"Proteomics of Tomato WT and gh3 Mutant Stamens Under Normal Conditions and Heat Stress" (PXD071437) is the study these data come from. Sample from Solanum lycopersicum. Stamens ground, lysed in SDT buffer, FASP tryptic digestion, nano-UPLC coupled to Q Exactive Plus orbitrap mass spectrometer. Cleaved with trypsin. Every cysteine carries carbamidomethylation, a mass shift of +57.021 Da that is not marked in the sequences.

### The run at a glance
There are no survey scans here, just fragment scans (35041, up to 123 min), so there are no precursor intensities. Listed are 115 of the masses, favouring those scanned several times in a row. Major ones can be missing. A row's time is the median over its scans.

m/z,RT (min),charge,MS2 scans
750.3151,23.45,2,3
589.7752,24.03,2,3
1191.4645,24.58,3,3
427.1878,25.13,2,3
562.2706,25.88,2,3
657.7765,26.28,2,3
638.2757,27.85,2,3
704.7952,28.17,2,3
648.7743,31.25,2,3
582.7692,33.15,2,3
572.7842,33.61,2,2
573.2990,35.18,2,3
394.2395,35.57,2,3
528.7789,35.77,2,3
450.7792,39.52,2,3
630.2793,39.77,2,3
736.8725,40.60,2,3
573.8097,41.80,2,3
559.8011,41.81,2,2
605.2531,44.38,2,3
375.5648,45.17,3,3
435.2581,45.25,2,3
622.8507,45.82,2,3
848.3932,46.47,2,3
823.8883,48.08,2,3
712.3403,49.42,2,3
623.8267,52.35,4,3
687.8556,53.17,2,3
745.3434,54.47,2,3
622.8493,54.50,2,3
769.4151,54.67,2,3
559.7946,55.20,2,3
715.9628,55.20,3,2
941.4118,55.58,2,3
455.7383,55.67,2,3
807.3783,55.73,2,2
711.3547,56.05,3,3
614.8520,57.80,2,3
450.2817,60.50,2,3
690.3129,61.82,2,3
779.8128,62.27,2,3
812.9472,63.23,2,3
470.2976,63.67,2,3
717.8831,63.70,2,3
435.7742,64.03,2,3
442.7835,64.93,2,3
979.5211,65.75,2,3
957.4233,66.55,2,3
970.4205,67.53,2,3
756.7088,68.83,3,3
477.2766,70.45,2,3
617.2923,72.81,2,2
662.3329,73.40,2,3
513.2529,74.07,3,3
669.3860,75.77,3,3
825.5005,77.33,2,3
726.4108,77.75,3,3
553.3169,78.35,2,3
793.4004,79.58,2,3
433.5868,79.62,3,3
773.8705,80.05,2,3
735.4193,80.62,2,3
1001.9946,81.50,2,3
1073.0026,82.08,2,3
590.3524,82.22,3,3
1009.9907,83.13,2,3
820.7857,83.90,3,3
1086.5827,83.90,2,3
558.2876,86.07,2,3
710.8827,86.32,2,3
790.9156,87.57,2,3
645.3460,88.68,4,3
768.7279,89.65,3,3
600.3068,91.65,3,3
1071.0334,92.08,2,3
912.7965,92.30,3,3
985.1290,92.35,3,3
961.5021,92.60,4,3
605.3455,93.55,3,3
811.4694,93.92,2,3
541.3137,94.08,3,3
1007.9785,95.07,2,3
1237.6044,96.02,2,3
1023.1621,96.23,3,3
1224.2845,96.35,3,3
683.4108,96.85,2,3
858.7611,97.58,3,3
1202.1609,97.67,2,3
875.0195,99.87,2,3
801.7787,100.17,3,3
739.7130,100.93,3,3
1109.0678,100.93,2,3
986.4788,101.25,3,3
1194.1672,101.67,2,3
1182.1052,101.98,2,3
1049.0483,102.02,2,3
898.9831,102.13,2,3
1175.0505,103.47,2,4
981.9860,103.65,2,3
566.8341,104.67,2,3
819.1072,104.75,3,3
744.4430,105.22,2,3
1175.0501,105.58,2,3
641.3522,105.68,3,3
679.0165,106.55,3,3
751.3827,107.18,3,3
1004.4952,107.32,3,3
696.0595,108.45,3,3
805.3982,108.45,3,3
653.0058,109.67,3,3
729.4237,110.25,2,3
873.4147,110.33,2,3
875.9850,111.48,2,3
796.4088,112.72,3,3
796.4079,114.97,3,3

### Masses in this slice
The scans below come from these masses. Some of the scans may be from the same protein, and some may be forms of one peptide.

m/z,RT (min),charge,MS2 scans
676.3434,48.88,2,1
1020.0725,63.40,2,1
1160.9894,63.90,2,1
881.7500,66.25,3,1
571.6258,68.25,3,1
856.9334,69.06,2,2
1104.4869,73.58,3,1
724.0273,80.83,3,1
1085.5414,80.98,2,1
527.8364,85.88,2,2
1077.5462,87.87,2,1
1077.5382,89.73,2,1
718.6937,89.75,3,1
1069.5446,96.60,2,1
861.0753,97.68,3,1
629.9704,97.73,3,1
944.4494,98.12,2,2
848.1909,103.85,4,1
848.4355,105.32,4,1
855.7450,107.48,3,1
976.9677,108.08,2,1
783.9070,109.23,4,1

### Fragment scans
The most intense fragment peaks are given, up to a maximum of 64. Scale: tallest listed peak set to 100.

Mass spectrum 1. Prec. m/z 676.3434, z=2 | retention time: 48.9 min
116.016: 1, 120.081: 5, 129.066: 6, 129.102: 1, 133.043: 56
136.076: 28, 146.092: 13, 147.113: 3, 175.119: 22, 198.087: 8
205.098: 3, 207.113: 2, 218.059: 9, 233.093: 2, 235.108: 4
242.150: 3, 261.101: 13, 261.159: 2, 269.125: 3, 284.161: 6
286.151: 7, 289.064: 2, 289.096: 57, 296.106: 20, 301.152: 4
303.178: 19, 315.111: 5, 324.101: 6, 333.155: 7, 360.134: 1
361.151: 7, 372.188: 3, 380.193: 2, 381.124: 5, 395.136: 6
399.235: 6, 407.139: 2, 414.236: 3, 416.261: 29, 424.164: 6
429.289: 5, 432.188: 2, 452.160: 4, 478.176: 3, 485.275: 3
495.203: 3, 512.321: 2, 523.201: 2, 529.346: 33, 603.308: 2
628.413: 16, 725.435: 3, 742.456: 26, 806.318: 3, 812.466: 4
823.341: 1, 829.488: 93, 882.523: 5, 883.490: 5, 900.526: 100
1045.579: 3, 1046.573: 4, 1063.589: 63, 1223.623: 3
Ranking:
1. AGCYASNVIIQR, very high, 99%
Ions assigned:
116.016: 1 [?], 120.081: 5 [?], 129.066: 6 [b2], 129.102: 1 [?], 133.043: 56 [Imm-C(cam)]
136.076: 28 [Imm-Y], 146.092: 13 [?], 147.113: 3 [?], 175.119: 22 [y1], 198.087: 8 [?]
205.098: 3 [?], 207.113: 2 [internal YA-CO], 218.059: 9 [internal GC], 233.093: 2 [?], 235.108: 4 [internal YA]
242.150: 3 [internal IQ], 261.101: 13 [a3], 261.159: 2 [?], 269.125: 3 [?], 284.161: 6 [?]
286.151: 7 [y2-NH3], 289.064: 2 [?], 289.096: 57 [b3], 296.106: 20 [internal CY-CO], 301.152: 4 [internal SNV]
303.178: 19 [y2], 315.111: 5 [?], 324.101: 6 [internal CY], 333.155: 7 [?], 360.134: 1 [?]
361.151: 7 [?], 372.188: 3 [internal ASNV], 380.193: 2 [?], 381.124: 5 [internal GCY], 395.136: 6 [internal CYA]
399.235: 6 [y3-NH3], 407.139: 2 [?], 414.236: 3 [internal SNVI], 416.261: 29 [y3], 424.164: 6 [a4]
429.289: 5 [?], 432.188: 2 [?], 452.160: 4 [b4], 478.176: 3 [?], 485.275: 3 [?]
495.203: 3 [a5], 512.321: 2 [y4-NH3], 523.201: 2 [b5], 529.346: 33 [y4], 603.308: 2 [y10-H2O++]
628.413: 16 [y5], 725.435: 3 [y6-NH3], 742.456: 26 [y6], 806.318: 3 [b8-NH3], 812.466: 4 [y7-NH3]
823.341: 1 [b8], 829.488: 93 [y7], 882.523: 5 [y8-H2O], 883.490: 5 [?], 900.526: 100 [y8]
1045.579: 3 [y9-H2O], 1046.573: 4 [?], 1063.589: 63 [y9], 1223.623: 3 [y10]

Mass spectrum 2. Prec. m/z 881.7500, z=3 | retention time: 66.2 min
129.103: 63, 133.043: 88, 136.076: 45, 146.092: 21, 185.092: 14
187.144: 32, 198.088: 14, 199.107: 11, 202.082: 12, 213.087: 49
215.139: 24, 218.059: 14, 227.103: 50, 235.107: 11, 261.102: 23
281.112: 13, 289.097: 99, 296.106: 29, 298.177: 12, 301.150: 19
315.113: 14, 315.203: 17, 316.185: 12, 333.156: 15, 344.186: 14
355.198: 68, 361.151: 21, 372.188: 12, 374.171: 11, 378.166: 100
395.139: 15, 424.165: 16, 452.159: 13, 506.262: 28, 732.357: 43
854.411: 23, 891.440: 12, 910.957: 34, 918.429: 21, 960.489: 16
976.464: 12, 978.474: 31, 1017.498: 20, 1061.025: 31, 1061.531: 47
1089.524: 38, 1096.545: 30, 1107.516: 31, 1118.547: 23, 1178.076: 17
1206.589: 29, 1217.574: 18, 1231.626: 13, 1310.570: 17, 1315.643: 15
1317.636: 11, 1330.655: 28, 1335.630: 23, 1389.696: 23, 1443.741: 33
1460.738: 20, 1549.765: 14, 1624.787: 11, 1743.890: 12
Ranking:
1. AGCYASNVIIQRPGCTYPEKPDF, very high, 99%
Ions assigned:
129.103: 63 [?], 133.043: 88 [Imm-C(cam)], 136.076: 45 [Imm-Y], 146.092: 21 [?], 185.092: 14 [?]
187.144: 32 [?], 198.088: 14 [?], 199.107: 11 [?], 202.082: 12 [?], 213.087: 49 [?]
215.139: 24 [?], 218.059: 14 [?], 227.103: 50 [?], 235.107: 11 [?], 261.102: 23 [a3]
281.112: 13 [y2], 289.097: 99 [b3], 296.106: 29 [?], 298.177: 12 [?], 301.150: 19 [internal SNV]
315.113: 14 [internal PGC], 315.203: 17 [?], 316.185: 12 [?], 333.156: 15 [?], 344.186: 14 [?]
355.198: 68 [internal PEK], 361.151: 21 [?], 372.188: 12 [internal ASNV], 374.171: 11 [?], 378.166: 100 [y3]
395.139: 15 [internal CYA], 424.165: 16 [a4], 452.159: 13 [b4], 506.262: 28 [y4], 732.357: 43 [y6]
854.411: 23 [y14++], 891.440: 12 [?], 910.957: 34 [y15++], 918.429: 21 [?], 960.489: 16 [y16++]
976.464: 12 [?], 978.474: 31 [?], 1017.498: 20 [?], 1061.025: 31 [y18++], 1061.531: 47 [y18++ isotope]
1089.524: 38 [?], 1096.545: 30 [y19++], 1107.516: 31 [?], 1118.547: 23 [?], 1178.076: 17 [y20++]
1206.589: 29 [?], 1217.574: 18 [?], 1231.626: 13 [?], 1310.570: 17 [y11], 1315.643: 15 [?]
1317.636: 11 [?], 1330.655: 28 [?], 1335.630: 23 [?], 1389.696: 23 [?], 1443.741: 33 [?]
1460.738: 20 [?], 1549.765: 14 [?], 1624.787: 11 [?], 1743.890: 12 [?]

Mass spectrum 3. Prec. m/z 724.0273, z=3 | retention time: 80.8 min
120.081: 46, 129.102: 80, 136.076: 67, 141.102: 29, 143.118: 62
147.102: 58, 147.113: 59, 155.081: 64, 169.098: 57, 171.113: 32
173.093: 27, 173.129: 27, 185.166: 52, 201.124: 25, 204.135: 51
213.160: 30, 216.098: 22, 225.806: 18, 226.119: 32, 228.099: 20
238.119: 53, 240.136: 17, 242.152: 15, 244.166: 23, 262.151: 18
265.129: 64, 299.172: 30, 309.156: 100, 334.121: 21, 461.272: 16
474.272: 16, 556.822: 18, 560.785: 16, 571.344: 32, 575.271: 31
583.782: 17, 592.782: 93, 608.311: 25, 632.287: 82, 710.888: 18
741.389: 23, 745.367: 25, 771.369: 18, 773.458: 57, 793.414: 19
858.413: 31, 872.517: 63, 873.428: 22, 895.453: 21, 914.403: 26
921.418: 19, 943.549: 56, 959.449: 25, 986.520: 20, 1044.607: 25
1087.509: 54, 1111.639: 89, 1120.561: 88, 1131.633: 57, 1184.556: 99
Ranking:
1. VAQWM(+15.99)LQIPGATSYM(+15.99)GSIGK, very high, 99%
Ions assigned:
120.081: 46 [?], 129.102: 80 [y1-H2O], 136.076: 67 [Imm-Y], 141.102: 29 [?], 143.118: 62 [a2]
147.102: 58 [?], 147.113: 59 [y1], 155.081: 64 [?], 169.098: 57 [?], 171.113: 32 [b2]
173.093: 27 [?], 173.129: 27 [?], 185.166: 52 [?], 201.124: 25 [?], 204.135: 51 [y2]
213.160: 30 [?], 216.098: 22 [?], 225.806: 18 [?], 226.119: 32 [internal PGA], 228.099: 20 [?]
238.119: 53 [?], 240.136: 17 [?], 242.152: 15 [?], 244.166: 23 [?], 262.151: 18 [?]
265.129: 64 [?], 299.172: 30 [b3], 309.156: 100 [?], 334.121: 21 [?], 461.272: 16 [y5]
474.272: 16 [?], 556.822: 18 [?], 560.785: 16 [y12-CH4SO++], 571.344: 32 [?], 575.271: 31 [?]
583.782: 17 [y12-H2O++], 592.782: 93 [y12++], 608.311: 25 [y6], 632.287: 82 [b5], 710.888: 18 [?]
741.389: 23 [?], 745.367: 25 [b6], 771.369: 18 [y7], 773.458: 57 [?], 793.414: 19 [?]
858.413: 31 [?], 872.517: 63 [?], 873.428: 22 [b7], 895.453: 21 [y9-CH4SO], 914.403: 26 [?]
921.418: 19 [?], 943.549: 56 [?], 959.449: 25 [y9], 986.520: 20 [b8], 1044.607: 25 [?]
1087.509: 54 [y11], 1111.639: 89 [?], 1120.561: 88 [y12-CH4SO], 1131.633: 57 [?], 1184.556: 99 [y12]

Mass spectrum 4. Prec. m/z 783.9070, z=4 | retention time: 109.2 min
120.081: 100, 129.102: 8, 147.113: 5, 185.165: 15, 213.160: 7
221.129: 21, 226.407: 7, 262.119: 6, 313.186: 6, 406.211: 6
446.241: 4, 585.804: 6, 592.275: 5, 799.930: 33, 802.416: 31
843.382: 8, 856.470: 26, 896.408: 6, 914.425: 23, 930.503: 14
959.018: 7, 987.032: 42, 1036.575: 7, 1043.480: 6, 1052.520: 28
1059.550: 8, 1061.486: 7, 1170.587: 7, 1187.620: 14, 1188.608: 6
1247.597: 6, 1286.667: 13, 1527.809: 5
Ranking:
1. LVDTNGAGDAFVGGFLAQLVQEKPIADCVK, very high, 99%
Ions assigned:
120.081: 100 [Imm-F], 129.102: 8 [y1-H2O], 147.113: 5 [y1], 185.165: 15 [a2], 213.160: 7 [b2]
221.129: 21 [?], 226.407: 7 [?], 262.119: 6 [internal GGF], 313.186: 6 [internal LAQ], 406.211: 6 [y3]
446.241: 4 [?], 585.804: 6 [y10-NH3++], 592.275: 5 [y5], 799.930: 33 [y14++], 802.416: 31 [y7]
843.382: 8 [b9], 856.470: 26 [y15++], 896.408: 6 [b10-H2O], 914.425: 23 [b10], 930.503: 14 [y8]
959.018: 7 [?], 987.032: 42 [y18++], 1036.575: 7 [y19++], 1043.480: 6 [b11-H2O], 1052.520: 28 [?]
1059.550: 8 [y9], 1061.486: 7 [b11], 1170.587: 7 [y10-NH3], 1187.620: 14 [y10], 1188.608: 6 [?]
1247.597: 6 [?], 1286.667: 13 [y11], 1527.809: 5 [y13]

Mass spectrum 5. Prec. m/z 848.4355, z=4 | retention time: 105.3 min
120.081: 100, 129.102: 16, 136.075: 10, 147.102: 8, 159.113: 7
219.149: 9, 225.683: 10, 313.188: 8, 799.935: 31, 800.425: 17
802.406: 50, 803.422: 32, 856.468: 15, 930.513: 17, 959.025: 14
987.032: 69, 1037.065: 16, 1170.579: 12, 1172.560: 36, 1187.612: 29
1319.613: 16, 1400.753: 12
Compared with scan 4, the neutral mass is about 258.11 Da heavier. Recurring here: scan 4's y7, y8, y10, y14++, y15++ and y18++. Moved by the same mass: scan 4's b10 to 1172.560 (b12 here), b11 to 1319.613 (b13 here).
Ranking:
1. EKLVDTN(+0.98)GAGDAFVGGFLAQLVQEKPIADCVK, high, 90%
Ions assigned:
120.081: 100 [Imm-F], 129.102: 16 [y1-H2O], 136.075: 10 [?], 147.102: 8 [?], 159.113: 7 [?]
219.149: 9 [?], 225.683: 10 [?], 313.188: 8 [internal LAQ], 799.935: 31 [y14++], 800.425: 17 [?]
802.406: 50 [y7], 803.422: 32 [?], 856.468: 15 [y15++], 930.513: 17 [y8], 959.025: 14 [?]
987.032: 69 [y18++], 1037.065: 16 [?], 1170.579: 12 [y10-NH3], 1172.560: 36 [b12], 1187.612: 29 [y10]
1319.613: 16 [b13], 1400.753: 12 [?]

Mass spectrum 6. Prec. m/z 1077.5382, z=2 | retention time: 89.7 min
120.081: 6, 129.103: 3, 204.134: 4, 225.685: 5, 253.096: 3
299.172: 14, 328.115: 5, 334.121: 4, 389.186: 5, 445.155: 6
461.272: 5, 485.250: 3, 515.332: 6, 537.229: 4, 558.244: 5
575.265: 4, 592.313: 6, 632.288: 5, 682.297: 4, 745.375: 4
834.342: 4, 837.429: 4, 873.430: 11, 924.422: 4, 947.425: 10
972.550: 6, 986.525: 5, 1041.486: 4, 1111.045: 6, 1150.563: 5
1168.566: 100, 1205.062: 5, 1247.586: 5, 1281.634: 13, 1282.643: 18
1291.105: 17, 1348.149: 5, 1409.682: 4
Compared with scan 3, this peptide measures about 16.00 Da lighter. Shared peaks include that scan's b3, b5, b6, b7, y2 and y5. Moved by the same mass: scan 3's y6 to 592.313, y12 to 1168.566.
Ranking:
1. VAQWM(+15.99)LQIPGATSYMGSIGK, high, 90%
Ions assigned:
120.081: 6 [?], 129.103: 3 [y1-H2O], 204.134: 4 [y2], 225.685: 5 [?], 253.096: 3 [?]
299.172: 14 [b3], 328.115: 5 [?], 334.121: 4 [internal WM(+15.99)], 389.186: 5 [internal M(+15.99)LQ], 445.155: 6 [?]
461.272: 5 [y5], 485.250: 3 [b4], 515.332: 6 [?], 537.229: 4 [?], 558.244: 5 [?]
575.265: 4 [internal QWM(+15.99)L], 592.313: 6 [y6], 632.288: 5 [b5], 682.297: 4 [?], 745.375: 4 [b6]
834.342: 4 [?], 837.429: 4 [?], 873.430: 11 [b7], 924.422: 4 [?], 947.425: 10 [?]
972.550: 6 [?], 986.525: 5 [?], 1041.486: 4 [?], 1111.045: 6 [?], 1150.563: 5 [y12-H2O]
1168.566: 100 [y12], 1205.062: 5 [?], 1247.586: 5 [?], 1281.634: 13 [?], 1282.643: 18 [?]
1291.105: 17 [?], 1348.149: 5 [?], 1409.682: 4 [?]

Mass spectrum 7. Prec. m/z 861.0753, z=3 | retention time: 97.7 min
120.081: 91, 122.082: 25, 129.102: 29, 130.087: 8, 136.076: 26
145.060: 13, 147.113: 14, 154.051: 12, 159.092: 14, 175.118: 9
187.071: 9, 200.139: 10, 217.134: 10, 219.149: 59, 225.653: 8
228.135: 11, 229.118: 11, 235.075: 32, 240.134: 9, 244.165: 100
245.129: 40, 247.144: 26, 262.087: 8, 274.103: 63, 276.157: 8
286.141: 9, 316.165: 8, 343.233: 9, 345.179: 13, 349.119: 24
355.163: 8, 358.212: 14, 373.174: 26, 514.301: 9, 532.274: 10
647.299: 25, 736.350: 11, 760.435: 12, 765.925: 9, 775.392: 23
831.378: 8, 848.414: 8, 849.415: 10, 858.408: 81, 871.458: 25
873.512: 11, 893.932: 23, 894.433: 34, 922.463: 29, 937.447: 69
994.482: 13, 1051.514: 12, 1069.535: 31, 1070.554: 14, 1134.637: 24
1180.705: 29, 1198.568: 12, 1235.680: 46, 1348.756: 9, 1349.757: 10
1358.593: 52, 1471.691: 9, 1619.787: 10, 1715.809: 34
Ranking:
1. VFSM(+15.99)NLSAPFICEFFKDQQEK, very high, 99%
Ions assigned:
120.081: 91 [Imm-F], 122.082: 25 [?], 129.102: 29 [y1-H2O], 130.087: 8 [y1-NH3], 136.076: 26 [?]
145.060: 13 [?], 147.113: 14 [y1], 154.051: 12 [?], 159.092: 14 [?], 175.118: 9 [?]
187.071: 9 [?], 200.139: 10 [internal NL-CO], 217.134: 10 [internal PF-CO], 219.149: 59 [a2], 225.653: 8 [?]
228.135: 11 [internal NL], 229.118: 11 [?], 235.075: 32 [internal SM(+15.99)], 240.134: 9 [?], 244.165: 100 [?]
245.129: 40 [internal PF], 247.144: 26 [b2], 262.087: 8 [internal M(+15.99)N], 274.103: 63 [?], 276.157: 8 [y2]
286.141: 9 [?], 316.165: 8 [b3-H2O], 343.233: 9 [?], 345.179: 13 [?], 349.119: 24 [internal SM(+15.99)N]
355.163: 8 [?], 358.212: 14 [internal PFI], 373.174: 26 [?], 514.301: 9 [?], 532.274: 10 [y4]
647.299: 25 [y5], 736.350: 11 [y11++], 760.435: 12 [?], 765.925: 9 [?], 775.392: 23 [y6]
831.378: 8 [?], 848.414: 8 [?], 849.415: 10 [y13-H2O++], 858.408: 81 [y13++], 871.458: 25 [?]
873.512: 11 [?], 893.932: 23 [y14++], 894.433: 34 [y14++ isotope], 922.463: 29 [y7], 937.447: 69 [y15++]
994.482: 13 [?], 1051.514: 12 [y8-H2O], 1069.535: 31 [y8], 1070.554: 14 [?], 1134.637: 24 [?]
1180.705: 29 [?], 1198.568: 12 [y9], 1235.680: 46 [?], 1348.756: 9 [?], 1349.757: 10 [?]
1358.593: 52 [y10], 1471.691: 9 [y11], 1619.787: 10 [?], 1715.809: 34 [y13]

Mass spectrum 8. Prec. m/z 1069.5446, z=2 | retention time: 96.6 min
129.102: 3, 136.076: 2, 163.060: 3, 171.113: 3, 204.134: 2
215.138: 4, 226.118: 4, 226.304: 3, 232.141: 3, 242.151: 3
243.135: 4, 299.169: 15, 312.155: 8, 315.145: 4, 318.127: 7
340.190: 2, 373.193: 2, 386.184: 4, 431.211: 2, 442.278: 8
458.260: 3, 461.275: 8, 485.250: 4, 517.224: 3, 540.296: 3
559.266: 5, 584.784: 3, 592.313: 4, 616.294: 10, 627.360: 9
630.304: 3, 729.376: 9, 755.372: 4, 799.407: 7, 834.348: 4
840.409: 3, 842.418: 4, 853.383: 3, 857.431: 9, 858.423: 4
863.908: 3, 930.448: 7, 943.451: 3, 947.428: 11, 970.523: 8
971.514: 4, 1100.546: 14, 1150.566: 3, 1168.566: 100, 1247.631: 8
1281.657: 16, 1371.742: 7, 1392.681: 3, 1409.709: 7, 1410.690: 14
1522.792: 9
Against scan 6, the neutral mass is about 15.99 Da lighter. Recurring here: scan 6's b3, b4, y2, y5, y6 and y12. Moved by the same mass: scan 6's b5 to 616.294, b6 to 729.376, b7 to 857.431.
Ranking:
1. VAQWMLQIPGATSYMGSIGK, very high, 99%
Ions assigned:
129.102: 3 [y1-H2O], 136.076: 2 [Imm-Y], 163.060: 3 [?], 171.113: 3 [b2], 204.134: 2 [y2]
215.138: 4 [?], 226.118: 4 [internal PGA], 226.304: 3 [?], 232.141: 3 [?], 242.151: 3 [internal LQ]
243.135: 4 [?], 299.169: 15 [b3], 312.155: 8 [?], 315.145: 4 [internal QW], 318.127: 7 [internal WM]
340.190: 2 [?], 373.193: 2 [internal MLQ], 386.184: 4 [internal AQW], 431.211: 2 [internal WML], 442.278: 8 [?]
458.260: 3 [?], 461.275: 8 [y5], 485.250: 4 [b4], 517.224: 3 [internal AQWM], 540.296: 3 [?]
559.266: 5 [internal QWML], 584.784: 3 [y12++], 592.313: 4 [y6], 616.294: 10 [b5], 627.360: 9 [?]
630.304: 3 [?], 729.376: 9 [b6], 755.372: 4 [y7], 799.407: 7 [?], 834.348: 4 [?]
840.409: 3 [b7-NH3], 842.418: 4 [y8], 853.383: 3 [?], 857.431: 9 [b7], 858.423: 4 [?]
863.908: 3 [?], 930.448: 7 [?], 943.451: 3 [y9], 947.428: 11 [?], 970.523: 8 [b8]
971.514: 4 [?], 1100.546: 14 [?], 1150.566: 3 [y12-H2O], 1168.566: 100 [y12], 1247.631: 8 [?]
1281.657: 16 [y13], 1371.742: 7 [?], 1392.681: 3 [y14-NH3], 1409.709: 7 [y14], 1410.690: 14 [?]
1522.792: 9 [y15]

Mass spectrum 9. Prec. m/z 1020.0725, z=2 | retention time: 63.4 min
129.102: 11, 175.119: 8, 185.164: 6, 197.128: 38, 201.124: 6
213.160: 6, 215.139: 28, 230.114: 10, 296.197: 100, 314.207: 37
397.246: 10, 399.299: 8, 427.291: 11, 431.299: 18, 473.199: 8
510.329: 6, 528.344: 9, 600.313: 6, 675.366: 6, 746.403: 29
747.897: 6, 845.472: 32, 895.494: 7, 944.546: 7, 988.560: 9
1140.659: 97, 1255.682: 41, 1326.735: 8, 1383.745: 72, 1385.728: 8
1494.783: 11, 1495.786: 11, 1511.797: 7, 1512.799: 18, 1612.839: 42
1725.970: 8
Ranking:
1. ITVITQGADPVVVAEDGKVK, very high, 99%
Ions assigned:
129.102: 11 [y1-H2O], 175.119: 8 [?], 185.164: 6 [internal VI-CO], 197.128: 38 [b2-H2O], 201.124: 6 [internal TV]
213.160: 6 [internal VI], 215.139: 28 [b2], 230.114: 10 [internal TQ], 296.197: 100 [b3-H2O], 314.207: 37 [b3]
397.246: 10 [?], 399.299: 8 [a4], 427.291: 11 [b4], 431.299: 18 [y4], 473.199: 8 [?]
510.329: 6 [b5-H2O], 528.344: 9 [b5], 600.313: 6 [?], 675.366: 6 [y6], 746.403: 29 [y7]
747.897: 6 [y15-NH3++], 845.472: 32 [y8], 895.494: 7 [?], 944.546: 7 [y9], 988.560: 9 [?]
1140.659: 97 [y11], 1255.682: 41 [y12], 1326.735: 8 [y13], 1383.745: 72 [y14], 1385.728: 8 [?]
1494.783: 11 [y15-NH3], 1495.786: 11 [y15-NH3 isotope], 1511.797: 7 [y15], 1512.799: 18 [?], 1612.839: 42 [y16]
1725.970: 8 [?]

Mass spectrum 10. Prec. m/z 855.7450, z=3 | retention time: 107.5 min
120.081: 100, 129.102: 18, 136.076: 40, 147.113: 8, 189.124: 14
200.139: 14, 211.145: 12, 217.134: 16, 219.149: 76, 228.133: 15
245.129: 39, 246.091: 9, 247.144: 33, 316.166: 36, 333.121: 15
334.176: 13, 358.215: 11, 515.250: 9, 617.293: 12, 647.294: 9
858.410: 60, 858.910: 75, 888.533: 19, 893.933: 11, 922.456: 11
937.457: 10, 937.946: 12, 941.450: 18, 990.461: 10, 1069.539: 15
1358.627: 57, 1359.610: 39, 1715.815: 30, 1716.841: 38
Relative to scan 7, the neutral mass is about 15.99 Da lighter. Shared peaks include scan 7's y1, y5, y7, y8, y13, y13++, y14++ and y15++.
Ranking:
1. VFSMNLSAPFICEFFKDQQEK, very high, 99%
Ions assigned:
120.081: 100 [Imm-F], 129.102: 18 [y1-H2O], 136.076: 40 [?], 147.113: 8 [y1], 189.124: 14 [?]
200.139: 14 [internal NL-CO], 211.145: 12 [?], 217.134: 16 [internal PF-CO], 219.149: 76 [a2], 228.133: 15 [internal NL]
245.129: 39 [internal PF], 246.091: 9 [internal MN], 247.144: 33 [b2], 316.166: 36 [b3-H2O], 333.121: 15 [internal SMN]
334.176: 13 [b3], 358.215: 11 [internal PFI], 515.250: 9 [y4-NH3], 617.293: 12 [?], 647.294: 9 [y5]
858.410: 60 [y13++], 858.910: 75 [y13++ isotope], 888.533: 19 [?], 893.933: 11 [y14++], 922.456: 11 [y7]
937.457: 10 [y15++], 937.946: 12 [?], 941.450: 18 [?], 990.461: 10 [?], 1069.539: 15 [y8]
1358.627: 57 [y10], 1359.610: 39 [?], 1715.815: 30 [y13], 1716.841: 38 [?]

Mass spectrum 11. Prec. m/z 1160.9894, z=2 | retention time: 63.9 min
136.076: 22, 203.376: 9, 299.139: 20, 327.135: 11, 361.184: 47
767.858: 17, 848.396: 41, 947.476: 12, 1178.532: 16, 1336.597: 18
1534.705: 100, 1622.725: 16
Ranking:
1. YYEDESPTGTCAVCVLDGER, high, 90%
Ions assigned:
136.076: 22 [Imm-Y], 203.376: 9 [?], 299.139: 20 [a2], 327.135: 11 [b2], 361.184: 47 [y3]
767.858: 17 [y14++], 848.396: 41 [y7], 947.476: 12 [?], 1178.532: 16 [y10], 1336.597: 18 [y12]
1534.705: 100 [y14], 1622.725: 16 [?]

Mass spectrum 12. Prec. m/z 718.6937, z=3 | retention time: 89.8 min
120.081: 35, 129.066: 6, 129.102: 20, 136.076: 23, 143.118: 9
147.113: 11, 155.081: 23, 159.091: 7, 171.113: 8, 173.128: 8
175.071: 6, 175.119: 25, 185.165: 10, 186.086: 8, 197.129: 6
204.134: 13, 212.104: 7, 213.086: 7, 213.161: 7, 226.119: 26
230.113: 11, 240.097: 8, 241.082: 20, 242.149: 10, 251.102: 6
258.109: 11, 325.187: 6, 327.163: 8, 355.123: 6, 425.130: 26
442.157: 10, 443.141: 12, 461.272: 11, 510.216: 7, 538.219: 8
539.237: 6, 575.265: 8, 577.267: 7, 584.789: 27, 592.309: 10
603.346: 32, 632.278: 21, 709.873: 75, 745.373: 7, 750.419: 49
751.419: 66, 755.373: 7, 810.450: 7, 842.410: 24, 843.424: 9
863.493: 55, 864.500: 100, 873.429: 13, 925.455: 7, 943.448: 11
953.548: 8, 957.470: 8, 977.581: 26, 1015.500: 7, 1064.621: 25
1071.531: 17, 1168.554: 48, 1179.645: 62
Same neutral mass as scan 6, in a different charge state and at about the same time. Recurring here: that scan's b5, b6, b7, y2, y5, y6 and y12.
Ranking:
1. VAQWM(+15.99)LQIPGATSYMGSIGK, very high, 99%
Ions assigned:
120.081: 35 [?], 129.066: 6 [?], 129.102: 20 [y1-H2O], 136.076: 23 [Imm-Y], 143.118: 9 [a2]
147.113: 11 [y1], 155.081: 23 [?], 159.091: 7 [Imm-W], 171.113: 8 [b2], 173.128: 8 [?]
175.071: 6 [?], 175.119: 25 [?], 185.165: 10 [?], 186.086: 8 [?], 197.129: 6 [?]
204.134: 13 [y2], 212.104: 7 [internal GAT-H2O], 213.086: 7 [?], 213.161: 7 [?], 226.119: 26 [internal PGA]
230.113: 11 [internal GAT], 240.097: 8 [?], 241.082: 20 [?], 242.149: 10 [?], 251.102: 6 [?]
258.109: 11 [?], 325.187: 6 [?], 327.163: 8 [?], 355.123: 6 [?], 425.130: 26 [?]
442.157: 10 [?], 443.141: 12 [?], 461.272: 11 [y5], 510.216: 7 [?], 538.219: 8 [?]
539.237: 6 [?], 575.265: 8 [internal QWM(+15.99)L], 577.267: 7 [?], 584.789: 27 [y12++], 592.309: 10 [y6]
603.346: 32 [?], 632.278: 21 [b5], 709.873: 75 [?], 745.373: 7 [b6], 750.419: 49 [?]
751.419: 66 [?], 755.373: 7 [y7], 810.450: 7 [?], 842.410: 24 [y8], 843.424: 9 [?]
863.493: 55 [?], 864.500: 100 [?], 873.429: 13 [b7], 925.455: 7 [y9-H2O], 943.448: 11 [y9]
953.548: 8 [?], 957.470: 8 [?], 977.581: 26 [?], 1015.500: 7 [?], 1064.621: 25 [?]
1071.531: 17 [y11], 1168.554: 48 [y12], 1179.645: 62 [?]

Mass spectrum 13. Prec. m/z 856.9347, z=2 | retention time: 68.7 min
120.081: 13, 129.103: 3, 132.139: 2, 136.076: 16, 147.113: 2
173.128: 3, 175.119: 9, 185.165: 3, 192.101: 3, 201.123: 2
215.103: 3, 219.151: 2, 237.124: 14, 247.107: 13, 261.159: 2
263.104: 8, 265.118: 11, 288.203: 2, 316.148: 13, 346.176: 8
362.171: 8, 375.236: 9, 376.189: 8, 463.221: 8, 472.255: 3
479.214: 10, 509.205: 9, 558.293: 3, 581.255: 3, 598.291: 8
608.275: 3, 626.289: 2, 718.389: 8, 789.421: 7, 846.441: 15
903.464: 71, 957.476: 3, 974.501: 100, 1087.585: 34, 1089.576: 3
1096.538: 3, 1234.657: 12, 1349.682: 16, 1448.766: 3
Ranking:
1. YTVDFIAGGATQNSIR, very high, 99%
Ions assigned:
120.081: 13 [Imm-F], 129.103: 3 [?], 132.139: 2 [?], 136.076: 16 [Imm-Y], 147.113: 2 [?]
173.128: 3 [internal TV-CO], 175.119: 9 [y1], 185.165: 3 [?], 192.101: 3 [?], 201.123: 2 [internal TV]
215.103: 3 [internal VD], 219.151: 2 [?], 237.124: 14 [a2], 247.107: 13 [b2-H2O], 261.159: 2 [internal FI]
263.104: 8 [internal DF], 265.118: 11 [b2], 288.203: 2 [y2], 316.148: 13 [internal TVD], 346.176: 8 [b3-H2O]
362.171: 8 [internal VDF], 375.236: 9 [y3], 376.189: 8 [internal DFI], 463.221: 8 [internal TVDF], 472.255: 3 [y4-NH3]
479.214: 10 [b4], 509.205: 9 [?], 558.293: 3 [?], 581.255: 3 [?], 598.291: 8 [a5]
608.275: 3 [b5-H2O], 626.289: 2 [b5], 718.389: 8 [y6], 789.421: 7 [y7], 846.441: 15 [y8]
903.464: 71 [y9], 957.476: 3 [y10-NH3], 974.501: 100 [y10], 1087.585: 34 [y11], 1089.576: 3 [?]
1096.538: 3 [b11], 1234.657: 12 [y12], 1349.682: 16 [y13], 1448.766: 3 [?]

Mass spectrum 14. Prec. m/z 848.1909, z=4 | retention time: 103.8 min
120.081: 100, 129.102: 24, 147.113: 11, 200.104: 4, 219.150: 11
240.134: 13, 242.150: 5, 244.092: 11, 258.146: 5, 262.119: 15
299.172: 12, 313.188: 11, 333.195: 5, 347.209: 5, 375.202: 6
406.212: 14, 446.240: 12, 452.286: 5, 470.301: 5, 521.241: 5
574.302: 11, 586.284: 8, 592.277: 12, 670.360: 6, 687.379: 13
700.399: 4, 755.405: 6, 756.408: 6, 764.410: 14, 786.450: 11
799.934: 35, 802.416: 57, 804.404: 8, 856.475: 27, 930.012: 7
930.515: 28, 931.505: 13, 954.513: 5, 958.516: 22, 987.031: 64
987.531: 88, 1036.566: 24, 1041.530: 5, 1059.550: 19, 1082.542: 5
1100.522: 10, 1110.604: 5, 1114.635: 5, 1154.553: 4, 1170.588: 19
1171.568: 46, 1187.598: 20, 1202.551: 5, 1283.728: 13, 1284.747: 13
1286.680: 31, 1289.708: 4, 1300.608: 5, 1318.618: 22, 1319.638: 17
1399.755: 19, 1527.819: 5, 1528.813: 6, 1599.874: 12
Relative to scan 5, this peptide measures about 0.98 Da lighter. Recurring here: that scan's y7, y8, y10, y14++, y15++ and y18++. Shifted by that mass: scan 5's b12 to 1171.568, b13 to 1318.618.
Ranking:
1. EKLVDTNGAGDAFVGGFLAQLVQEKPIADCVK, very high, 99%
Ions assigned:
120.081: 100 [Imm-F], 129.102: 24 [y1-H2O], 147.113: 11 [y1], 200.104: 4 [internal AQ], 219.150: 11 [?]
240.134: 13 [b2-H2O], 242.150: 5 [internal QL], 244.092: 11 [internal AGD], 258.146: 5 [b2], 262.119: 15 [internal GGF]
299.172: 12 [?], 313.188: 11 [internal LAQ], 333.195: 5 [?], 347.209: 5 [?], 375.202: 6 [internal AFVG]
406.212: 14 [y3], 446.240: 12 [?], 452.286: 5 [b4-H2O], 470.301: 5 [b4], 521.241: 5 [y4]
574.302: 11 [?], 586.284: 8 [b12++], 592.277: 12 [y5], 670.360: 6 [?], 687.379: 13 [?]
700.399: 4 [?], 755.405: 6 [y13-H2O++], 756.408: 6 [?], 764.410: 14 [y13++], 786.450: 11 [?]
799.934: 35 [y14++], 802.416: 57 [y7], 804.404: 8 [?], 856.475: 27 [y15++], 930.012: 7 [y16++]
930.515: 28 [y8], 931.505: 13 [?], 954.513: 5 [?], 958.516: 22 [y17++], 987.031: 64 [y18++]
987.531: 88 [y18++ isotope], 1036.566: 24 [y19++], 1041.530: 5 [y9-H2O], 1059.550: 19 [y9], 1082.542: 5 [?]
1100.522: 10 [b11], 1110.604: 5 [?], 1114.635: 5 [?], 1154.553: 4 [?], 1170.588: 19 [y10-NH3]
1171.568: 46 [b12], 1187.598: 20 [y10], 1202.551: 5 [?], 1283.728: 13 [?], 1284.747: 13 [?]
1286.680: 31 [y11], 1289.708: 4 [?], 1300.608: 5 [b13-H2O], 1318.618: 22 [b13], 1319.638: 17 [?]
1399.755: 19 [y12], 1527.819: 5 [y13], 1528.813: 6 [y13 isotope], 1599.874: 12 [?]

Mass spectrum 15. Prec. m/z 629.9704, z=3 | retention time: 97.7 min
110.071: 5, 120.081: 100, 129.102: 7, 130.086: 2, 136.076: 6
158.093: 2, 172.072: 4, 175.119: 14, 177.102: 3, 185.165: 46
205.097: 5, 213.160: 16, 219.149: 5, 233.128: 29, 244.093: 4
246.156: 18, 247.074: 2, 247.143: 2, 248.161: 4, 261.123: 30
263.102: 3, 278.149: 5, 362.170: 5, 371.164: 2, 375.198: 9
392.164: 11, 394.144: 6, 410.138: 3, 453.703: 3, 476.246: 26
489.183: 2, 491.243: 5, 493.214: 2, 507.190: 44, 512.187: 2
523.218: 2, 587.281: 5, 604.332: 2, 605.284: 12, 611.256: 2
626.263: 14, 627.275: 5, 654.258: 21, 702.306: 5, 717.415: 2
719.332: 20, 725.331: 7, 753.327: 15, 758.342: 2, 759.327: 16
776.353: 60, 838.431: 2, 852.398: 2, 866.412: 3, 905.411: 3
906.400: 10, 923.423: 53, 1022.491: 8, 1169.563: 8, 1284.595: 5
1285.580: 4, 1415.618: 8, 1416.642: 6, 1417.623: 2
Ranking:
1. VLPYMDFVFGNETEAR, very high, 99%
Ions assigned:
110.071: 5 [?], 120.081: 100 [Imm-F], 129.102: 7 [?], 130.086: 2 [?], 136.076: 6 [Imm-Y]
158.093: 2 [y1-NH3], 172.072: 4 [internal GN], 175.119: 14 [y1], 177.102: 3 [internal FG-CO], 185.165: 46 [a2]
205.097: 5 [internal FG], 213.160: 16 [b2], 219.149: 5 [internal FV-CO], 233.128: 29 [internal PY-CO], 244.093: 4 [internal NE]
246.156: 18 [y2], 247.074: 2 [internal MD], 247.143: 2 [internal FV], 248.161: 4 [?], 261.123: 30 [internal PY]
263.102: 3 [internal DF], 278.149: 5 [?], 362.170: 5 [internal DFV], 371.164: 2 [?], 375.198: 9 [y3]
392.164: 11 [internal PYM], 394.144: 6 [internal MDF], 410.138: 3 [internal YMD], 453.703: 3 [y8-NH3++], 476.246: 26 [y4]
489.183: 2 [?], 491.243: 5 [?], 493.214: 2 [internal MDFV], 507.190: 44 [internal PYMD], 512.187: 2 [?]
523.218: 2 [?], 587.281: 5 [y5-H2O], 604.332: 2 [?], 605.284: 12 [y5], 611.256: 2 [?]
626.263: 14 [?], 627.275: 5 [?], 654.258: 21 [internal PYMDF], 702.306: 5 [y6-NH3], 717.415: 2 [?]
719.332: 20 [?], 725.331: 7 [?], 753.327: 15 [internal PYMDFV], 758.342: 2 [y7-H2O], 759.327: 16 [y7-NH3]
776.353: 60 [y7], 838.431: 2 [?], 852.398: 2 [?], 866.412: 3 [b7], 905.411: 3 [y8-H2O]
906.400: 10 [y8-NH3], 923.423: 53 [y8], 1022.491: 8 [y9], 1169.563: 8 [b10], 1284.595: 5 [y11]
1285.580: 4 [?], 1415.618: 8 [y12], 1416.642: 6 [?], 1417.623: 2 [?]

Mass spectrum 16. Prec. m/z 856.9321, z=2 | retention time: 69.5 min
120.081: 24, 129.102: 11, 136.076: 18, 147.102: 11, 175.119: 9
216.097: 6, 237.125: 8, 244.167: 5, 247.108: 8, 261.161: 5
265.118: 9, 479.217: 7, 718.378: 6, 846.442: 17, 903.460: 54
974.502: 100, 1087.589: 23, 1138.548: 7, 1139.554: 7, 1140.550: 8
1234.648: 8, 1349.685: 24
The same precursor as scan 13. The peaks in common include scan 13's y1, y6, y8, y9, y10, y11, y12 and y13.
Ranking:
1. YTVDFIAGGATQNSIR, very high, 99%
Ions assigned:
120.081: 24 [Imm-F], 129.102: 11 [?], 136.076: 18 [Imm-Y], 147.102: 11 [?], 175.119: 9 [y1]
216.097: 6 [?], 237.125: 8 [a2], 244.167: 5 [?], 247.108: 8 [b2-H2O], 261.161: 5 [internal FI]
265.118: 9 [b2], 479.217: 7 [b4], 718.378: 6 [y6], 846.442: 17 [y8], 903.460: 54 [y9]
974.502: 100 [y10], 1087.589: 23 [y11], 1138.548: 7 [?], 1139.554: 7 [?], 1140.550: 8 [?]
1234.648: 8 [y12], 1349.685: 24 [y13]

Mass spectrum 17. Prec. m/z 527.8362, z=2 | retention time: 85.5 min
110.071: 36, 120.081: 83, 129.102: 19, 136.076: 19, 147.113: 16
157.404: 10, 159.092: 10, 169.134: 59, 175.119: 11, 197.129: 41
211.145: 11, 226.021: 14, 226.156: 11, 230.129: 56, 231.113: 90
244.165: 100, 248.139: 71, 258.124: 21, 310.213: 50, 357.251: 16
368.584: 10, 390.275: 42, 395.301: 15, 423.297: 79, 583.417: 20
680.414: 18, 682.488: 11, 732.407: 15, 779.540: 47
Ranking:
1. QFPVILLPK, very high, 99%
Ions assigned:
110.071: 36 [?], 120.081: 83 [Imm-F], 129.102: 19 [y1-H2O], 136.076: 19 [?], 147.113: 16 [y1]
157.404: 10 [?], 159.092: 10 [?], 169.134: 59 [internal PV-CO], 175.119: 11 [?], 197.129: 41 [internal PV]
211.145: 11 [internal LP], 226.021: 14 [?], 226.156: 11 [y2-H2O], 230.129: 56 [?], 231.113: 90 [?]
244.165: 100 [y2], 248.139: 71 [a2], 258.124: 21 [b2-H2O], 310.213: 50 [internal PVI], 357.251: 16 [y3]
368.584: 10 [?], 390.275: 42 [y7++], 395.301: 15 [?], 423.297: 79 [internal PVIL], 583.417: 20 [y5]
680.414: 18 [b6-H2O], 682.488: 11 [y6], 732.407: 15 [?], 779.540: 47 [y7]

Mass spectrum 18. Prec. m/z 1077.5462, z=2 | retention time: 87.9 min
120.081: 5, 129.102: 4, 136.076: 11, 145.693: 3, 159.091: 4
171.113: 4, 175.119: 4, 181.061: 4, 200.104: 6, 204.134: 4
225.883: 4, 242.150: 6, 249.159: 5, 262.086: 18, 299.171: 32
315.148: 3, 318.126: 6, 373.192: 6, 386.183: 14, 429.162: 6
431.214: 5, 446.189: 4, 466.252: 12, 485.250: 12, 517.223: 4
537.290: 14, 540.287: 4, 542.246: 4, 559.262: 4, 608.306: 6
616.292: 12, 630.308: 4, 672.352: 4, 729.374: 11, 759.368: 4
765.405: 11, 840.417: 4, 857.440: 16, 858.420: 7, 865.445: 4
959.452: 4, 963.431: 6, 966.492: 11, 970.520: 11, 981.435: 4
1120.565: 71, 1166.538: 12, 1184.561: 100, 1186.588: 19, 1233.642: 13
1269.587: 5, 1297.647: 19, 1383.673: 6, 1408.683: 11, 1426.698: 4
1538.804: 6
The same precursor as scan 6, but 2 min earlier. A modification may sit on another residue here, which would move the fragments between the two sites. Shared peaks include that scan's b3, b4 and y2.
Ranking:
1. VAQWMLQIPGATSYM(+15.99)GSIGK, high, 90%
Ions assigned:
120.081: 5 [?], 129.102: 4 [y1-H2O], 136.076: 11 [Imm-Y], 145.693: 3 [?], 159.091: 4 [Imm-W]
171.113: 4 [b2], 175.119: 4 [?], 181.061: 4 [?], 200.104: 6 [internal AQ], 204.134: 4 [y2]
225.883: 4 [?], 242.150: 6 [internal LQ], 249.159: 5 [?], 262.086: 18 [?], 299.171: 32 [b3]
315.148: 3 [internal QW], 318.126: 6 [internal WM], 373.192: 6 [internal MLQ], 386.183: 14 [internal AQW], 429.162: 6 [?]
431.214: 5 [internal WML], 446.189: 4 [internal QWM], 466.252: 12 [?], 485.250: 12 [b4], 517.223: 4 [internal AQWM]
537.290: 14 [?], 540.287: 4 [?], 542.246: 4 [?], 559.262: 4 [?], 608.306: 6 [y6]
616.292: 12 [b5], 630.308: 4 [?], 672.352: 4 [?], 729.374: 11 [b6], 759.368: 4 [?]
765.405: 11 [?], 840.417: 4 [?], 857.440: 16 [b7], 858.420: 7 [?], 865.445: 4 [?]
959.452: 4 [y9], 963.431: 6 [?], 966.492: 11 [y10-CH4SO], 970.520: 11 [b8], 981.435: 4 [?]
1120.565: 71 [y12-CH4SO], 1166.538: 12 [?], 1184.561: 100 [y12], 1186.588: 19 [?], 1233.642: 13 [y13-CH4SO]
1269.587: 5 [?], 1297.647: 19 [y13], 1383.673: 6 [?], 1408.683: 11 [y14-NH3], 1426.698: 4 [?]
1538.804: 6 [?]

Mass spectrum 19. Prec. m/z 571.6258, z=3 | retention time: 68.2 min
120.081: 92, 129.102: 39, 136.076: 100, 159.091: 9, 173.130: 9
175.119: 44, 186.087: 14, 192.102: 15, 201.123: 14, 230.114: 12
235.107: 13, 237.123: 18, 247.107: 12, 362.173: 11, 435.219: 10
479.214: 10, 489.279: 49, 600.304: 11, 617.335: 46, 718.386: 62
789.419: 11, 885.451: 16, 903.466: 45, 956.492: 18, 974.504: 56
The same neutral mass as scan 13, in a different charge state and at about the same time. The peaks in common include that scan's b4, y1, y6, y7, y9 and y10.
Ranking:
1. YTVDFIAGGATQNSIR, very high, 99%
Ions assigned:
120.081: 92 [Imm-F], 129.102: 39 [?], 136.076: 100 [Imm-Y], 159.091: 9 [?], 173.130: 9 [internal TV-CO]
175.119: 44 [y1], 186.087: 14 [internal AGG], 192.102: 15 [?], 201.123: 14 [internal TV], 230.114: 12 [internal TQ]
235.107: 13 [?], 237.123: 18 [a2], 247.107: 12 [b2-H2O], 362.173: 11 [internal VDF], 435.219: 10 [?]
479.214: 10 [b4], 489.279: 49 [y4], 600.304: 11 [y5-NH3], 617.335: 46 [y5], 718.386: 62 [y6]
789.419: 11 [y7], 885.451: 16 [y9-H2O], 903.466: 45 [y9], 956.492: 18 [y10-H2O], 974.504: 56 [y10]

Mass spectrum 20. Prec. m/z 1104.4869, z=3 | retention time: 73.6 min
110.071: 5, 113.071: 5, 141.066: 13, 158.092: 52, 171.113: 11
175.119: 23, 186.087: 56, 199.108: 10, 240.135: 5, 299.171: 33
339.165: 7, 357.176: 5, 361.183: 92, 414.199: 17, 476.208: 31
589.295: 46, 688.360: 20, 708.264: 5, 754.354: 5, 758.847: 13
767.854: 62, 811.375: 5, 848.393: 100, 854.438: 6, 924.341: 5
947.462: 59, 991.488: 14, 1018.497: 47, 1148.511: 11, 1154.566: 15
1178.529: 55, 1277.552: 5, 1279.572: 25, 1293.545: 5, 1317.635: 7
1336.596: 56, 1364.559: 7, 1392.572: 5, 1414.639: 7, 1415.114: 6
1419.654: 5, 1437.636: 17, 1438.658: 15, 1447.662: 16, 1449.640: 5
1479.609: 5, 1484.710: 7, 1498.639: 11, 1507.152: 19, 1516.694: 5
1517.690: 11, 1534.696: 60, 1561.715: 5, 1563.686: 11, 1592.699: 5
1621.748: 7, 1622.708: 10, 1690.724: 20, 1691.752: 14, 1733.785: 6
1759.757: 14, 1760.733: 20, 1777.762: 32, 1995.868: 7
Relative to scan 11, the neutral mass is about 990.47 Da heavier. The peaks in common include scan 11's y3, y7, y10, y12, y14 and y14++. Moved by the same mass: that scan's b2 to 1317.635 (b12 here).
Ranking:
1. NALDAGVNVHYYEDESPTGTCAVCVLDGER, very high, 99%
Ions assigned:
110.071: 5 [Imm-H], 113.071: 5 [?], 141.066: 13 [?], 158.092: 52 [a2], 171.113: 11 [internal AV]
175.119: 23 [y1], 186.087: 56 [b2], 199.108: 10 [internal PT], 240.135: 5 [?], 299.171: 33 [b3]
339.165: 7 [?], 357.176: 5 [internal LDAG], 361.183: 92 [y3], 414.199: 17 [b4], 476.208: 31 [y4]
589.295: 46 [y5], 688.360: 20 [y6], 708.264: 5 [?], 754.354: 5 [?], 758.847: 13 [y14-H2O++]
767.854: 62 [y14++], 811.375: 5 [y15++], 848.393: 100 [y7], 854.438: 6 [b9], 924.341: 5 [?]
947.462: 59 [y8], 991.488: 14 [b10], 1018.497: 47 [y9], 1148.511: 11 [?], 1154.566: 15 [b11]
1178.529: 55 [y10], 1277.552: 5 [?], 1279.572: 25 [y11], 1293.545: 5 [?], 1317.635: 7 [b12]
1336.596: 56 [y12], 1364.559: 7 [?], 1392.572: 5 [?], 1414.639: 7 [?], 1415.114: 6 [?]
1419.654: 5 [?], 1437.636: 17 [y13], 1438.658: 15 [?], 1447.662: 16 [?], 1449.640: 5 [y26++]
1479.609: 5 [?], 1484.710: 7 [?], 1498.639: 11 [y27-NH3++], 1507.152: 19 [y27++], 1516.694: 5 [y14-H2O]
1517.690: 11 [y14-NH3], 1534.696: 60 [y14], 1561.715: 5 [?], 1563.686: 11 [y28++], 1592.699: 5 [?]
1621.748: 7 [y15], 1622.708: 10 [?], 1690.724: 20 [b15], 1691.752: 14 [?], 1733.785: 6 [?]
1759.757: 14 [b16-H2O], 1760.733: 20 [b16-NH3], 1777.762: 32 [b16], 1995.868: 7 [?]

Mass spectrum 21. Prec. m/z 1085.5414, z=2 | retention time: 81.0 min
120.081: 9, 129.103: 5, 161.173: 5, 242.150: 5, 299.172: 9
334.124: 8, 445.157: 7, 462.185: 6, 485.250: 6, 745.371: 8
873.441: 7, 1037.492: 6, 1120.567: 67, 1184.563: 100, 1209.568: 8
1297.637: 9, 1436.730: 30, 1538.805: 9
Same neutral mass as scan 3, in a different charge state and at about the same time. Recurring here: scan 3's b3, b6 and y12.
Ranking:
1. VAQWM(+15.99)LQIPGATSYM(+15.99)GSIGK, high, 90%
Ions assigned:
120.081: 9 [?], 129.103: 5 [y1-H2O], 161.173: 5 [?], 242.150: 5 [internal LQ], 299.172: 9 [b3]
334.124: 8 [internal WM(+15.99)], 445.157: 7 [?], 462.185: 6 [?], 485.250: 6 [b4], 745.371: 8 [b6]
873.441: 7 [?], 1037.492: 6 [?], 1120.567: 67 [y12-CH4SO], 1184.563: 100 [y12], 1209.568: 8 [?]
1297.637: 9 [y13], 1436.730: 30 [?], 1538.805: 9 [?]

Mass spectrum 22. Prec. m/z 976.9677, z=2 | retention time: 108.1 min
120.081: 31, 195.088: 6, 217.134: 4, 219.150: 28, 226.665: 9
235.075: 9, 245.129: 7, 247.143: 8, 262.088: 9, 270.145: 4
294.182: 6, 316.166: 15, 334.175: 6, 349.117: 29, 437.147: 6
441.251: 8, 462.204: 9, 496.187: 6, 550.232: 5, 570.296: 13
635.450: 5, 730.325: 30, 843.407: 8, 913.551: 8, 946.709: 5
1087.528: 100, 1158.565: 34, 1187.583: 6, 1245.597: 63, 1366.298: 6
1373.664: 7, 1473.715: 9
Compared with scan 7, the neutral mass is about 628.28 Da lighter. Shared peaks include that scan's b2. Moved by the same mass: that scan's y7 to 294.182 (y2 here), y8 to 441.251 (y3 here), y9 to 570.296 (y4 here), y10 to 730.325 (y5 here), y11 to 843.407 (y6 here).
Ranking:
1. VFSM(+15.99)NLSAPFICEFFK, very high, 99%
Ions assigned:
120.081: 31 [Imm-F], 195.088: 6 [?], 217.134: 4 [internal PF-CO], 219.150: 28 [a2], 226.665: 9 [?]
235.075: 9 [internal SM(+15.99)], 245.129: 7 [internal PF], 247.143: 8 [b2], 262.088: 9 [internal M(+15.99)N], 270.145: 4 [?]
294.182: 6 [y2], 316.166: 15 [b3-H2O], 334.175: 6 [b3], 349.117: 29 [internal SM(+15.99)N], 437.147: 6 [internal CEF]
441.251: 8 [y3], 462.204: 9 [internal SM(+15.99)NL], 496.187: 6 [internal FSM(+15.99)N], 550.232: 5 [internal FICE], 570.296: 13 [y4]
635.450: 5 [?], 730.325: 30 [y5], 843.407: 8 [y6], 913.551: 8 [?], 946.709: 5 [?]
1087.528: 100 [y8], 1158.565: 34 [y9], 1187.583: 6 [?], 1245.597: 63 [y10], 1366.298: 6 [?]
1373.664: 7 [?], 1473.715: 9 [?]

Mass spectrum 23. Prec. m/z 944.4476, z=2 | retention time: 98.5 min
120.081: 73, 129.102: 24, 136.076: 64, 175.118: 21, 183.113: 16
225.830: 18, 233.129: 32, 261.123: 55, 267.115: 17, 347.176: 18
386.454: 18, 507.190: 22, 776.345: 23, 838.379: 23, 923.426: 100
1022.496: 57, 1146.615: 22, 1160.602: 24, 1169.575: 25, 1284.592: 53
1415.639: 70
Same neutral mass as scan 15, at another charge. Shared peaks include that scan's b10, y1, y8, y9, y11 and y12.
Ranking:
1. VLPYMDFVFGNETEAR, very high, 99%
Ions assigned:
120.081: 73 [Imm-F], 129.102: 24 [?], 136.076: 64 [Imm-Y], 175.118: 21 [y1], 183.113: 16 [?]
225.830: 18 [?], 233.129: 32 [internal PY-CO], 261.123: 55 [internal PY], 267.115: 17 [?], 347.176: 18 [?]
386.454: 18 [?], 507.190: 22 [internal PYMD], 776.345: 23 [?], 838.379: 23 [y14++], 923.426: 100 [y8]
1022.496: 57 [y9], 1146.615: 22 [?], 1160.602: 24 [?], 1169.575: 25 [b10], 1284.592: 53 [y11]
1415.639: 70 [y12]

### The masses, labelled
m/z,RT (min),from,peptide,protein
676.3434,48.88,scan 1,AGCYASNVIIQR,Adenosine kinase (A0A3Q7IN91)
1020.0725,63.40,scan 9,ITVITQGADPVVVAEDGKVK,Adenosine kinase (A0A3Q7IN91)
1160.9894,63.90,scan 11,YYEDESPTGTCAVCVLDGER,Adenosine kinase (A0A3Q7IN91)
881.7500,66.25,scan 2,AGCYASNVIIQRPGCTYPEKPDF,Adenosine kinase (A0A3Q7IN91)
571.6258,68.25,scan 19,YTVDFIAGGATQNSIR,Adenosine kinase (A0A3Q7IN91)
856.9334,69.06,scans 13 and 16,YTVDFIAGGATQNSIR,Adenosine kinase (A0A3Q7IN91)
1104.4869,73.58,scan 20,NALDAGVNVHYYEDESPTGTCAVCVLDGER,Adenosine kinase (A0A3Q7IN91)
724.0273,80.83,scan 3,VAQWM(+15.99)LQIPGATSYM(+15.99)GSIGK,Adenosine kinase (A0A3Q7IN91)
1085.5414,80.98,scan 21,VAQWM(+15.99)LQIPGATSYM(+15.99)GSIGK,Adenosine kinase (A0A3Q7IN91)
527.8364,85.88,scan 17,QFPVILLPK,Adenosine kinase (A0A3Q7IN91)
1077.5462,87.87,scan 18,VAQWMLQIPGATSYM(+15.99)GSIGK,Adenosine kinase (A0A3Q7IN91)
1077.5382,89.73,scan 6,VAQWM(+15.99)LQIPGATSYMGSIGK,Adenosine kinase (A0A3Q7IN91)
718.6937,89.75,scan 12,VAQWM(+15.99)LQIPGATSYMGSIGK,Adenosine kinase (A0A3Q7IN91)
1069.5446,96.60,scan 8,VAQWMLQIPGATSYMGSIGK,Adenosine kinase (A0A3Q7IN91)
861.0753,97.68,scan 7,VFSM(+15.99)NLSAPFICEFFKDQQEK,Adenosine kinase (A0A3Q7IN91)
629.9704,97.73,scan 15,VLPYMDFVFGNETEAR,Adenosine kinase (A0A3Q7IN91)
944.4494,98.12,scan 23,VLPYMDFVFGNETEAR,Adenosine kinase (A0A3Q7IN91)
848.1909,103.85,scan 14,EKLVDTNGAGDAFVGGFLAQLVQEKPIADCVK,Adenosine kinase (A0A3Q7IN91)
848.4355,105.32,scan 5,EKLVDTN(+0.98)GAGDAFVGGFLAQLVQEKPIADCVK,Adenosine kinase (A0A3Q7IN91)
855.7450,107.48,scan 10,VFSMNLSAPFICEFFKDQQEK,Adenosine kinase (A0A3Q7IN91)
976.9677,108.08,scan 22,VFSM(+15.99)NLSAPFICEFFK,Adenosine kinase (A0A3Q7IN91)
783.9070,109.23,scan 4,LVDTNGAGDAFVGGFLAQLVQEKPIADCVK,Adenosine kinase (A0A3Q7IN91)

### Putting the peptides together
- Scans 1, 2, 3, 4, 5, 6, 7, 8, 9, 10, 11, 12, 13, 14, 15, 16, 17, 18, 19, 20, 21, 22 and 23: 13 peptides of Adenosine kinase (A0A3Q7IN91). These scans cover residues 63-98, 108-137, 196-232 and 265-348 of its 348 residues.